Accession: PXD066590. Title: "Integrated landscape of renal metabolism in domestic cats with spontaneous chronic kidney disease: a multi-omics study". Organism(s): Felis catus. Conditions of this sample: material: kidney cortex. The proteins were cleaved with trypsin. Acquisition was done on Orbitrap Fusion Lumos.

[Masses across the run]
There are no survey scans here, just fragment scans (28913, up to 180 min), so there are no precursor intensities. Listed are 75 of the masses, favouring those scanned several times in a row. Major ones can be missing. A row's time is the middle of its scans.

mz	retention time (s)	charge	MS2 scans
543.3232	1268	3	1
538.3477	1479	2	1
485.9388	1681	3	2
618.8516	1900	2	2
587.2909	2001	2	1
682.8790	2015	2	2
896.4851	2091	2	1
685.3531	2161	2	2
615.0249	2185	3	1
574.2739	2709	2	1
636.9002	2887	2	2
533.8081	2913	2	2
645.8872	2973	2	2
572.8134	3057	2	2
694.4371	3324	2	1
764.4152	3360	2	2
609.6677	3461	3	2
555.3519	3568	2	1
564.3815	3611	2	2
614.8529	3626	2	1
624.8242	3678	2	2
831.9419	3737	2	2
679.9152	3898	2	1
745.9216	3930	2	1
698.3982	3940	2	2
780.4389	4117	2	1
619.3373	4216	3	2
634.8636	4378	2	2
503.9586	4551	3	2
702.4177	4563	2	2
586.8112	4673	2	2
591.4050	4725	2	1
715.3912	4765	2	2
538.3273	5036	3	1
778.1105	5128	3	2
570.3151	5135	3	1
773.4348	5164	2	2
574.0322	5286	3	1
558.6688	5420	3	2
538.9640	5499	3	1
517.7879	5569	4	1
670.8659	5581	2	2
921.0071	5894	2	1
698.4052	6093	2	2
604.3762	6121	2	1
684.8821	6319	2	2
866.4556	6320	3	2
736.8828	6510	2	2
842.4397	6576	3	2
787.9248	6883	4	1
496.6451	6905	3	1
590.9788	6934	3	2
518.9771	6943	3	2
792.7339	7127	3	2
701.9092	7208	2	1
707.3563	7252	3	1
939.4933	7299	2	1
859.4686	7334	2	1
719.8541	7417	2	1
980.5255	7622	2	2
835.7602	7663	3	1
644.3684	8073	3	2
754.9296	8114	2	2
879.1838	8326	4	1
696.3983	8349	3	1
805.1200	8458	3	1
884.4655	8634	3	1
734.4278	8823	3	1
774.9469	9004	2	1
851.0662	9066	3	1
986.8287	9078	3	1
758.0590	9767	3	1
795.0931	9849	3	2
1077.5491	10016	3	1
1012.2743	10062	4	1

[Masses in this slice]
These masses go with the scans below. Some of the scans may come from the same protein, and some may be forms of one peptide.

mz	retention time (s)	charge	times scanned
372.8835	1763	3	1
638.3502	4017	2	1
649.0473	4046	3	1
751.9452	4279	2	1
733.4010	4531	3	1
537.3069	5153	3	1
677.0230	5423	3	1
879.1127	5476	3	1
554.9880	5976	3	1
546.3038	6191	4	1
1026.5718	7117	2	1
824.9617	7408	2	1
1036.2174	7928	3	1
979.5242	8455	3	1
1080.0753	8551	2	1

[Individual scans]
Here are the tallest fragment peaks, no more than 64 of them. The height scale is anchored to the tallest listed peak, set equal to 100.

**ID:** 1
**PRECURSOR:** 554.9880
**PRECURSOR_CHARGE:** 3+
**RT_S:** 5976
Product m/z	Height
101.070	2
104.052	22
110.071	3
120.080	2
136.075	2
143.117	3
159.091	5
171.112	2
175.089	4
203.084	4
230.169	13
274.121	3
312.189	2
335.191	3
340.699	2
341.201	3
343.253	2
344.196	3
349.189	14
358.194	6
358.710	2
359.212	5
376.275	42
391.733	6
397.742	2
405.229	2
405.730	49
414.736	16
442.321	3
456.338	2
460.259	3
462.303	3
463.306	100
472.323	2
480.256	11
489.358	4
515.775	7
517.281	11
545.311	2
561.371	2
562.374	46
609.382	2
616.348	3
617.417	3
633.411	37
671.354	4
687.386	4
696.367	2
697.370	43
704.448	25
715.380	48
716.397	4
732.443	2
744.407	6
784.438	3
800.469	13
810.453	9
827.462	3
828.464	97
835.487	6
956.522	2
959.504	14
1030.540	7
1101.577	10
Sequence: [TMT6plex]-ETGPTLMAAVSK[TMT6plex]
Assignment confidence: very strong
Competing matches: none found
Fragment matches:
376.275 y1
463.306 y2
562.374 y3
633.411 y4
704.448 y5
835.487 y6
359.212 b1
460.259 b2
517.281 b3
715.380 b5
828.464 b6
959.504 b7
1030.540 b8
1101.577 b9
697.370 b5-H2O
810.453 b6-H2O
687.386 a5
800.469 a6
143.117 internal-AV-CO
171.112 internal-AV
175.089 internal-MA-CO
203.084 internal-MA
274.121 internal-MAA
312.189 internal-PTL
104.052 imm M
230.169 whole tag

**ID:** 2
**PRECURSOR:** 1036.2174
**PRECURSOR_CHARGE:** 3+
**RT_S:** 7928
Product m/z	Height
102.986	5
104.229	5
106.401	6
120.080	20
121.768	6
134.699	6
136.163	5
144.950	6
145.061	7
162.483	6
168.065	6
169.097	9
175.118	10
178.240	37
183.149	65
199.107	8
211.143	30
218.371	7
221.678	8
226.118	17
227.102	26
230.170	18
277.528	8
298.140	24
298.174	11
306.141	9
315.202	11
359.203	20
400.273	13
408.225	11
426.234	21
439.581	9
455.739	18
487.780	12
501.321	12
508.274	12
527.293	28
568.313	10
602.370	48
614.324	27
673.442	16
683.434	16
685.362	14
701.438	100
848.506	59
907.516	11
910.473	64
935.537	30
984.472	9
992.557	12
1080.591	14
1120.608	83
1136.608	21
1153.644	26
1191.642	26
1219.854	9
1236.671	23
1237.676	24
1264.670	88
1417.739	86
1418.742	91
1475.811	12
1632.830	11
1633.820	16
Sequence: [TMT6plex]-GLTTVFSGSGQPISQPEAPLPQASPAPSR
Assignment confidence: very strong
Competing matches: none found
Fragment matches:
175.118 y1
359.203 y3
527.293 y5
614.324 y6
685.362 y7
910.473 y9
455.739 y9++
1120.608 y11
1191.642 y12
1417.739 y14
1632.830 y16
400.273 b2
501.321 b3
602.370 b4
701.438 b5
848.506 b6
935.537 b7
992.557 b8
1136.608 b10
1264.670 b11
683.434 b5-H2O
673.442 a5
1236.671 a11
145.061 internal-SG
169.097 internal-AP
183.149 internal-PI-CO
199.107 internal-PE-CO
211.143 internal-PI
226.118 internal-QP
227.102 internal-PE
298.140 internal-PEA
298.174 internal-PIS
426.234 internal-QPIS
508.274 internal-PEAPL
120.080 imm F
230.170 whole tag
1237.676 a11 M+1
1418.742 y14 M+1
1633.820 y16 M+1

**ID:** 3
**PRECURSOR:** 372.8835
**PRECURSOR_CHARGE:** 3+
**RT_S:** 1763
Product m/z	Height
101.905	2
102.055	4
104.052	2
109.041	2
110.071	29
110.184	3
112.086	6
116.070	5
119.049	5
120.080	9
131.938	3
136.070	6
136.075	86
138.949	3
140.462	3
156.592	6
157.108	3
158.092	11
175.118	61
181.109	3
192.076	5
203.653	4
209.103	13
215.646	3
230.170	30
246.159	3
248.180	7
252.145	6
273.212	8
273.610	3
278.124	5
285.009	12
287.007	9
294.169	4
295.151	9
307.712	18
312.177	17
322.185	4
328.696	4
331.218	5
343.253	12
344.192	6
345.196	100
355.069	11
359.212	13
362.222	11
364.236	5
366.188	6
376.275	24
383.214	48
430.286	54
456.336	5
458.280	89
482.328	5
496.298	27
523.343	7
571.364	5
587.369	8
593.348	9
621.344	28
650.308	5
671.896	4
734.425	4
Sequence: [TMT6plex]-DIYLAHR
Assignment confidence: very strong
Competing matches: none found
Fragment matches:
175.118 y1
312.177 y2
156.592 y2++
383.214 y3
496.298 y4
345.196 b1
458.280 b2
621.344 b3
734.425 b4
157.108 y1-H2O
158.092 y1-NH3
294.169 y2-H2O
295.151 y2-NH3
366.188 y3-NH3
430.286 a2
593.348 a3
181.109 internal-AH-CO
209.103 internal-AH
322.185 internal-LAH
110.071 imm H
112.086 imm R-NH3
136.075 imm Y
230.170 whole tag

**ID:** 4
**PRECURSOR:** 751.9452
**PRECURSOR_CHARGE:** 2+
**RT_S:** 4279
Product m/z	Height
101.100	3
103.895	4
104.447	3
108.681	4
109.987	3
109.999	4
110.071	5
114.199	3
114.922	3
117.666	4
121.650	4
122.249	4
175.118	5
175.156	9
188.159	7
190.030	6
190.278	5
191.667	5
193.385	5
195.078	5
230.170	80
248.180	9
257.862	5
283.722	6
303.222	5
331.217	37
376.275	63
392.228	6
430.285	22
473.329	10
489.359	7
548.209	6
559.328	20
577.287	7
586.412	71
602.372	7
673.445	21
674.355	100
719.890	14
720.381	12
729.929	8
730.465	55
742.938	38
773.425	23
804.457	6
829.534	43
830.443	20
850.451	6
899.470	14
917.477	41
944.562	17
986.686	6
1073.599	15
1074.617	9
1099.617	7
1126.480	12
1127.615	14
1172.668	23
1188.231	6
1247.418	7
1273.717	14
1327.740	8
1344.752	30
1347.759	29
Sequence: [TMT6plex]-TVEDVGSPLK[TMT6plex]
Assignment confidence: very strong
Competing matches: none found
Fragment matches:
376.275 y1
489.359 y2
586.412 y3
673.445 y4
730.465 y5
829.534 y6
944.562 y7
1073.599 y8
1172.668 y9
331.217 b1
430.285 b2
559.328 b3
674.355 b4
773.425 b5
830.443 b6
917.477 b7
1127.615 b9
899.470 b7-H2O
303.222 a1
1099.617 a9
742.938 p-H2O++
230.170 whole tag

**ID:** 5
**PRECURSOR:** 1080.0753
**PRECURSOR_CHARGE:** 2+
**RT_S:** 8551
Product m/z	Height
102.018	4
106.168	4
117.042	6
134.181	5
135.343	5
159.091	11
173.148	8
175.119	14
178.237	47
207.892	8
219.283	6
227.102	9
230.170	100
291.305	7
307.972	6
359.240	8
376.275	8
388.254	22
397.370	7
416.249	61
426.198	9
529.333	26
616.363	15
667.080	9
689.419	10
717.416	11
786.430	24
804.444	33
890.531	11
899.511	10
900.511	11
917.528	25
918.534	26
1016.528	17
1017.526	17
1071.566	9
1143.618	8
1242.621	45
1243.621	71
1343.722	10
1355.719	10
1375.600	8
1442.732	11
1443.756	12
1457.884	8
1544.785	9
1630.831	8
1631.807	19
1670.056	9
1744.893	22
Sequence: [TMT6plex]-WLSTSIPEAQWQGSLAR
Assignment confidence: very strong
Competing matches: none found
Fragment matches:
175.119 y1
359.240 y3
1016.528 y9
1242.621 y11
1442.732 y13
416.249 b1
529.333 b2
616.363 b3
717.416 b4
804.444 b5
917.528 b6
1143.618 b8
786.430 b5-H2O
899.511 b6-H2O
388.254 a1
689.419 a4
1071.566 p-NH3++
227.102 internal-PE
426.198 internal-PEAQ
159.091 imm W
230.170 whole tag
900.511 b6-H2O M+1
918.534 b6 M+1
1017.526 y9 M+1

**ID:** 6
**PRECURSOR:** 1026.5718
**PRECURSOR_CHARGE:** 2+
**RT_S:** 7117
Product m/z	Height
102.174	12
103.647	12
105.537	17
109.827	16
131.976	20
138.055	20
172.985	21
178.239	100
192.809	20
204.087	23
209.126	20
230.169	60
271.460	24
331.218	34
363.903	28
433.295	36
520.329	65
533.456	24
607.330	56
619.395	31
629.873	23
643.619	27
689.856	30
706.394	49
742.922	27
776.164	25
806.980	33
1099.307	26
Sequence: [TMT6plex]-TFEVSENGNLIVSGK[TMT6plex]
Assignment confidence: strong
Competing matches: none found
Fragment matches:
433.295 y2
520.329 y3
619.395 y4
331.218 b1
607.330 b3
706.394 b4
230.169 whole tag

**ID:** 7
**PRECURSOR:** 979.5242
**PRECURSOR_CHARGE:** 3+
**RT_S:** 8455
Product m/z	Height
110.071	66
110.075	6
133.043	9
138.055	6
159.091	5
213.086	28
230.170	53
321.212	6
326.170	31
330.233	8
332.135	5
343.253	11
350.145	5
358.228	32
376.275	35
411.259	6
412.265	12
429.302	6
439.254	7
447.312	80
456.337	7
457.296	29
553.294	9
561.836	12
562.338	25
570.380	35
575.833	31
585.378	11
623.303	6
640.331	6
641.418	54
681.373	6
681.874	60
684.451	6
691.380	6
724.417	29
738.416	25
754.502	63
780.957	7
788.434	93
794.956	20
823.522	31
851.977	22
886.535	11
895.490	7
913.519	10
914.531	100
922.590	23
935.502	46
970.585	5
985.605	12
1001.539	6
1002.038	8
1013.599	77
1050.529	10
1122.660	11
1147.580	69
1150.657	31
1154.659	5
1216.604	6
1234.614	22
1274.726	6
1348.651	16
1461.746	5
Sequence: [TMT6plex]-QVLALC[Carbamidomethyl]VHPDLLNSPDFPEDAK[TMT6plex]
Assignment confidence: very strong
Competing matches: none found
Fragment matches:
376.275 y1
447.312 y2
562.338 y3
691.380 y4
788.434 y5
935.502 y6
1050.529 y7
1147.580 y8
1234.614 y9
1348.651 y10
1461.746 y11
358.228 b1
457.296 b2
570.380 b3
641.418 b4
754.502 b5
914.531 b6
1013.599 b7
1150.657 b8
575.833 b8++
681.874 b10++
738.416 b11++
794.956 b12++
851.977 b13++
895.490 b14++
1001.539 b16++
1216.604 y9-H2O
330.233 a1
429.302 a2
886.535 a6
985.605 a7
1122.660 a8
213.086 internal-PD
326.170 internal-PDL
350.145 internal-HPD
439.254 internal-PDLL
553.294 internal-PDLLN
640.331 internal-PDLLNS
110.071 imm H
133.043 imm C(cam)
230.170 whole tag
1002.038 b16++ M+1

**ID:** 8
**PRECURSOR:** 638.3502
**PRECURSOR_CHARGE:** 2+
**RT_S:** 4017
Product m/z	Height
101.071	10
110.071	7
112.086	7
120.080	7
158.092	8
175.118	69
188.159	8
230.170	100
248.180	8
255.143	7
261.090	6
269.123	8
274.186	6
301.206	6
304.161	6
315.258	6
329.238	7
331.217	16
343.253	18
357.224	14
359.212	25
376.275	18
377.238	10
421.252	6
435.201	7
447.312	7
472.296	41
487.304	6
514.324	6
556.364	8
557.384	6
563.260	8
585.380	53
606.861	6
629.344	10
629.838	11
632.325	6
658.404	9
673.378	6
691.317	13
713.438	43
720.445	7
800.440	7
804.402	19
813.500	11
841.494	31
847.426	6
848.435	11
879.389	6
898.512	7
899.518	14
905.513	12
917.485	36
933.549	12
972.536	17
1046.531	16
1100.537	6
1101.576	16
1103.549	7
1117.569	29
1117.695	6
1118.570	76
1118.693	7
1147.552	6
Sequence: [TMT6plex]-ELLQQMER
Assignment confidence: very strong
Competing matches: none found
Fragment matches:
175.118 y1
304.161 y2
435.201 y3
563.260 y4
691.317 y5
804.402 y6
917.485 y7
359.212 b1
472.296 b2
585.380 b3
713.438 b4
841.494 b5
972.536 b6
1101.576 b7
158.092 y1-NH3
331.217 a1
557.384 a3
629.344 p-H2O++
629.838 p-NH3++
261.090 internal-ME
101.071 imm Q
112.086 imm R-NH3
230.170 whole tag
Probably co-isolated: [TMT6plex]-IVNLGSSK[TMT6plex] (2+), giving y1 376.275, b3 556.364, y5 720.445, b6 813.500, y7 933.549

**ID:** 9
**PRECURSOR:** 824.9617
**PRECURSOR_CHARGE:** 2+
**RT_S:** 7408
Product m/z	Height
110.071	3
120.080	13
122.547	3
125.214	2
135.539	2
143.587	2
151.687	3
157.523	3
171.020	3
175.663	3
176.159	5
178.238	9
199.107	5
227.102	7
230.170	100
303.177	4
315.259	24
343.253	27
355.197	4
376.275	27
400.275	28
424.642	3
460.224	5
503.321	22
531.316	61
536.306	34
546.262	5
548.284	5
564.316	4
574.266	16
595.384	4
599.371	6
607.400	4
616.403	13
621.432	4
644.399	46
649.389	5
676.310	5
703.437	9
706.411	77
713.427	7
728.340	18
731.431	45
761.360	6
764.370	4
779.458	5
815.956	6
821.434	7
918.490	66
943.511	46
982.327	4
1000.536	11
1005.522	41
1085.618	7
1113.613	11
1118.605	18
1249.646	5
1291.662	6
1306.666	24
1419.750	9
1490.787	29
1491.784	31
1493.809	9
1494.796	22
Sequence: [TMT6plex]-LGMLSPDGIC[Carbamidomethyl]K[TMT6plex]
Assignment confidence: very strong
Competing matches: none found
Fragment matches:
376.275 y1
536.306 y2
649.389 y3
706.411 y4
821.434 y5
918.490 y6
1005.522 y7
1118.605 y8
1249.646 y9
1306.666 y10
343.253 b1
400.275 b2
531.316 b3
644.399 b4
731.431 b5
943.511 b7
1000.536 b8
1113.613 b9
713.427 b5-H2O
315.259 a1
503.321 a3
616.403 a4
703.437 a5
1085.618 a9
815.956 p-H2O++
230.170 whole tag

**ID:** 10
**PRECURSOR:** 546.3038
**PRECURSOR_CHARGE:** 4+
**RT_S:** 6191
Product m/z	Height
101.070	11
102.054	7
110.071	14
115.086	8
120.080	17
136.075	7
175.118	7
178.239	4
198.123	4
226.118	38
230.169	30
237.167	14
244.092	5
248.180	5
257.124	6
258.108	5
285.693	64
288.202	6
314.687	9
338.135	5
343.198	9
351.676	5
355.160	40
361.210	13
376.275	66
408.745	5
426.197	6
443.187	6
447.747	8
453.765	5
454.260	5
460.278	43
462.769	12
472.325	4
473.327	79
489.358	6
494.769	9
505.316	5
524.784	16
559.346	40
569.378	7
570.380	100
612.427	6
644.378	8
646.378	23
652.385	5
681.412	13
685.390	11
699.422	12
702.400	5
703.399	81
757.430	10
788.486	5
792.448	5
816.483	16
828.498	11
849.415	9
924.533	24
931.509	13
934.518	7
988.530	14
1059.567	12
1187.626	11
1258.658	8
Sequence: [TMT6plex]-MVVSGLDGAQAPQEPPK[TMT6plex]
Assignment confidence: very strong
Competing matches: none found
Fragment matches:
376.275 y1
473.327 y2
237.167 y2++
570.380 y3
285.693 y3++
699.422 y4
924.533 y6
462.769 y6++
361.210 b1
460.278 b2
559.346 b3
646.378 b4
703.399 b5
816.483 b6
931.509 b7
988.530 b8
1059.567 b9
1187.626 b10
1258.658 b11
681.412 y4-H2O
453.765 y6-H2O++
454.260 y6-NH3++
685.390 b5-H2O
788.486 a6
198.123 internal-PQ-CO
226.118 internal-PQ
244.092 internal-DGA
257.124 internal-GAQ
258.108 internal-QE
343.198 internal-VVSG
355.160 internal-PQE
426.197 internal-APQE
101.070 imm Q
102.054 imm E
230.169 whole tag

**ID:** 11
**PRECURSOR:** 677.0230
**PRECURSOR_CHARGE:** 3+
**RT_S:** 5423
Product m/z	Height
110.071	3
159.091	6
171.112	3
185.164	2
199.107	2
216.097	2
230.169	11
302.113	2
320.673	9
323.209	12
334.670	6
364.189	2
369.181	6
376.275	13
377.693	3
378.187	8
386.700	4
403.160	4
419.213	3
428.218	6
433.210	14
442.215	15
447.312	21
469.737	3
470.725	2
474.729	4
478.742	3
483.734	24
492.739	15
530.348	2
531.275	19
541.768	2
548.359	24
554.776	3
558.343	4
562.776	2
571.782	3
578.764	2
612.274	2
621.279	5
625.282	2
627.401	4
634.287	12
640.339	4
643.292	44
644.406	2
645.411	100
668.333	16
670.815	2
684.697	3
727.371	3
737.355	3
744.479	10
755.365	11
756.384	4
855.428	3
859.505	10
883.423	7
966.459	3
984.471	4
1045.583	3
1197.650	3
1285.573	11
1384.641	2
Sequence: [TMT6plex]-WDHSQTWDVPTAK[TMT6plex]
Assignment confidence: very strong
Competing matches: none found
Fragment matches:
376.275 y1
447.312 y2
548.359 y3
645.411 y4
323.209 y4++
744.479 y5
859.505 y6
1045.583 y7
531.275 b2
668.333 b3
334.670 b3++
755.365 b4
378.187 b4++
883.423 b5
442.215 b5++
984.471 b6
492.739 b6++
1285.573 b8
643.292 b8++
1384.641 b9
530.348 y3-H2O
627.401 y4-H2O
737.355 b4-H2O
369.181 b4-H2O++
433.210 b5-H2O++
966.459 b6-H2O
483.734 b6-H2O++
634.287 b8-H2O++
640.339 a3
727.371 a4
855.428 a5
171.112 internal-PT-CO
199.107 internal-PT
216.097 internal-SQ
302.113 internal-WD
403.160 internal-TWD
110.071 imm H
159.091 imm W
230.169 whole tag

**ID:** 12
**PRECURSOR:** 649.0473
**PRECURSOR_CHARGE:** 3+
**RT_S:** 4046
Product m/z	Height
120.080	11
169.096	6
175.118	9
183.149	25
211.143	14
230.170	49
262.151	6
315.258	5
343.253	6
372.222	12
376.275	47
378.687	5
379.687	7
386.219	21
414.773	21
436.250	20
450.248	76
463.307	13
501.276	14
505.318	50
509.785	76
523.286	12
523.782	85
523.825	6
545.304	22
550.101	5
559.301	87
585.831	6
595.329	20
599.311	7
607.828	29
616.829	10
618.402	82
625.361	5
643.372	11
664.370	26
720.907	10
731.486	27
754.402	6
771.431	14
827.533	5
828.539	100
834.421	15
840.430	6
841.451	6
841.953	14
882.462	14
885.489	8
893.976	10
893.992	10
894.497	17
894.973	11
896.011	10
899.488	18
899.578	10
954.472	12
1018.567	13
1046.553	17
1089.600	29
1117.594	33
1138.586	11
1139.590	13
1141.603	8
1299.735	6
Sequence: [TMT6plex]-RQQEQFAPILEK[TMT6plex]
Assignment confidence: very strong
Competing matches: none found
Fragment matches:
376.275 y1
505.318 y2
618.402 y3
731.486 y4
828.539 y5
414.773 y5++
899.578 y6
523.825 y7++
771.431 b4
386.219 b4++
899.488 b5
450.248 b5++
1046.553 b6
523.782 b6++
1117.594 b7
559.301 b7++
607.828 b8++
664.370 b9++
720.907 b10++
625.361 b3-NH3
754.402 b4-NH3
882.462 b5-NH3
599.311 b8-NH3++
1018.567 a6
1089.600 a7
643.372 p-NH3+++
169.096 internal-AP
183.149 internal-PI-CO
211.143 internal-PI
120.080 imm F
230.170 whole tag

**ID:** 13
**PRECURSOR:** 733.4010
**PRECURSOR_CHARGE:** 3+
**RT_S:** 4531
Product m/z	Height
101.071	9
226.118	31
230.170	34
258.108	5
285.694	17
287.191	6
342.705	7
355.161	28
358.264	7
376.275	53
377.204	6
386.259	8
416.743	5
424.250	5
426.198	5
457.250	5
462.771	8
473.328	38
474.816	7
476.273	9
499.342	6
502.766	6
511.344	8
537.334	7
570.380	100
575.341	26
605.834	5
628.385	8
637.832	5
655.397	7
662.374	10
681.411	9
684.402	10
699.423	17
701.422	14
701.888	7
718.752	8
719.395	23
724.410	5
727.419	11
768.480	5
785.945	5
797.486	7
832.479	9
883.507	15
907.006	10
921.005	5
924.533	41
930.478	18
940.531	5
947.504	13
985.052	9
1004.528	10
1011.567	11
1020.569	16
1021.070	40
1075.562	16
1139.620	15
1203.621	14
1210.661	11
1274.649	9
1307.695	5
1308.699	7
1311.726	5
Relative to scan 10, this peptide measures about 16.00 Da heavier. Shared peaks include scan 10's y1, y2, y3, y3++, y4, y6 and y6++. Shifted by that mass: that scan's b1 to 377.204, b2 to 476.273, b3 to 575.341, b4 to 662.374, b5 to 719.395.
Sequence: [TMT6plex]-M[Oxidation]VVSGLDGAQAPQEPPK[TMT6plex]
Assignment confidence: very strong
Competing matches: none found
Fragment matches:
376.275 y1
473.328 y2
570.380 y3
285.694 y3++
699.423 y4
924.533 y6
462.771 y6++
377.204 b1
476.273 b2
575.341 b3
662.374 b4
719.395 b5
832.479 b6
947.504 b7
1004.528 b8
1075.562 b9
1203.621 b10
1274.649 b11
358.264 y1-H2O
681.411 y4-H2O
511.344 b3-CH4SO
655.397 b5-CH4SO
768.480 b6-CH4SO
883.507 b7-CH4SO
940.531 b8-CH4SO
1011.567 b9-CH4SO
1139.620 b10-CH4SO
1210.661 b11-CH4SO
226.118 internal-PQ
258.108 internal-QE
355.161 internal-PQE
426.198 internal-APQE
101.071 imm Q
230.170 whole tag

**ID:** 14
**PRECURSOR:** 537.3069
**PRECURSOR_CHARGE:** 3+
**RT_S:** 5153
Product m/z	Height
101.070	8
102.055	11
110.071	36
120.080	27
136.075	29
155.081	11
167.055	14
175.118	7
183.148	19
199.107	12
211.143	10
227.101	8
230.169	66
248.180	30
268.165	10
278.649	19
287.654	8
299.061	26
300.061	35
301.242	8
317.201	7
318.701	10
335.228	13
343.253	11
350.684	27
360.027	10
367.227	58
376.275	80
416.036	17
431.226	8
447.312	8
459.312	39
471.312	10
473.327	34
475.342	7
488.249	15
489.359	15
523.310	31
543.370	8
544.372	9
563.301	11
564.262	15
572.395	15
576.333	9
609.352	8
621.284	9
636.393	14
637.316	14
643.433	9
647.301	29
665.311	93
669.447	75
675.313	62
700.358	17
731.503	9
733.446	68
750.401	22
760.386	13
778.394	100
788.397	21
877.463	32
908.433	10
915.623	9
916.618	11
Sequence: [TMT6plex]-SSC[Carbamidomethyl]TIVPLM[Oxidation]K[TMT6plex]
Assignment confidence: very strong
Competing matches: none found
Fragment matches:
376.275 y1
523.310 y2
636.393 y3
318.701 y3++
733.446 y4
367.227 y4++
317.201 b1
564.262 b3
665.311 b4
778.394 b5
877.463 b6
459.312 y2-CH4SO
572.395 y3-CH4SO
669.447 y4-CH4SO
335.228 y4-CH4SO++
647.301 b4-H2O
760.386 b5-H2O
637.316 a4
750.401 a5
230.169 whole tag

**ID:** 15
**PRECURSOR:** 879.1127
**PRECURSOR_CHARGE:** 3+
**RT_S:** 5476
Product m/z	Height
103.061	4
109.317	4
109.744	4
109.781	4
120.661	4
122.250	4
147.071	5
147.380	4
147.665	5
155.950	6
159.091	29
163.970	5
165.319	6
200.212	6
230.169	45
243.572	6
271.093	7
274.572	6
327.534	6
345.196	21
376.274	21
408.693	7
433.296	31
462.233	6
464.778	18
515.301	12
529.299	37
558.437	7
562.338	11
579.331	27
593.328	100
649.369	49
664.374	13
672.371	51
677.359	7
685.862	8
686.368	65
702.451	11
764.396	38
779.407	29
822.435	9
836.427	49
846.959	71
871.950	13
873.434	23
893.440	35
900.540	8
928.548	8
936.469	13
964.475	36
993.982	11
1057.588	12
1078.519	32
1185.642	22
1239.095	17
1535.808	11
Sequence: [TMT6plex]-DK[TMT6plex]PEEQWWNAEDSEGK[TMT6plex]
Assignment confidence: very strong
Competing matches: none found
Fragment matches:
376.274 y1
433.296 y2
562.338 y3
649.369 y4
764.396 y5
893.440 y6
964.475 y7
1078.519 y8
345.196 b1
702.451 b2
928.548 b4
464.778 b4++
1057.588 b5
529.299 b5++
1185.642 b6
593.328 b6++
686.368 b7++
779.407 b8++
836.427 b9++
871.950 b10++
936.469 b11++
993.982 b12++
677.359 b7-H2O++
873.434 p-NH3+++
159.091 imm W
230.169 whole tag

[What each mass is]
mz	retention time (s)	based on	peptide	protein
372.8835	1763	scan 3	[TMT6plex]-DIYLAHR	SMPD2
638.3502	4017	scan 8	[TMT6plex]-ELLQQMER	LANCL1
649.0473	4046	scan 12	[TMT6plex]-RQQEQFAPILEK[TMT6plex]	FASN
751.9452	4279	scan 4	[TMT6plex]-TVEDVGSPLK[TMT6plex]	ITGA3
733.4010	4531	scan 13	[TMT6plex]-M[Oxidation]VVSGLDGAQAPQEPPK[TMT6plex]	FASN
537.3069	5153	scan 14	[TMT6plex]-SSC[Carbamidomethyl]TIVPLM[Oxidation]K[TMT6plex]	FASN
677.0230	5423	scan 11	[TMT6plex]-WDHSQTWDVPTAK[TMT6plex]	FASN
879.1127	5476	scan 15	[TMT6plex]-DK[TMT6plex]PEEQWWNAEDSEGK[TMT6plex]	CRK
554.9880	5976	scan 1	[TMT6plex]-ETGPTLMAAVSK[TMT6plex]	FASN
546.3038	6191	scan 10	[TMT6plex]-MVVSGLDGAQAPQEPPK[TMT6plex]	FASN
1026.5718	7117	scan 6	[TMT6plex]-TFEVSENGNLIVSGK[TMT6plex]	FASN
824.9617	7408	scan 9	[TMT6plex]-LGMLSPDGIC[Carbamidomethyl]K[TMT6plex]	FASN
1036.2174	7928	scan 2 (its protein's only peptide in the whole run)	[TMT6plex]-GLTTVFSGSGQPISQPEAPLPQASPAPSR	ESPN (rests on one peptide)
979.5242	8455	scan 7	[TMT6plex]-QVLALC[Carbamidomethyl]VHPDLLNSPDFPEDAK[TMT6plex]	GPT
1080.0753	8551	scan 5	[TMT6plex]-WLSTSIPEAQWQGSLAR	FASN

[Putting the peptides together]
- Scans 1, 5, 6, 9, 10, 11, 12, 13 and 14: 8 peptides of Fatty acid synthase (FASN, A0ABI7YDG3). These scans cover residues 356-366, 865-881, 930-939, 989-1001, 1097-1111, 1260-1271, 1314-1330 and 2022-2033 of its 2668 residues.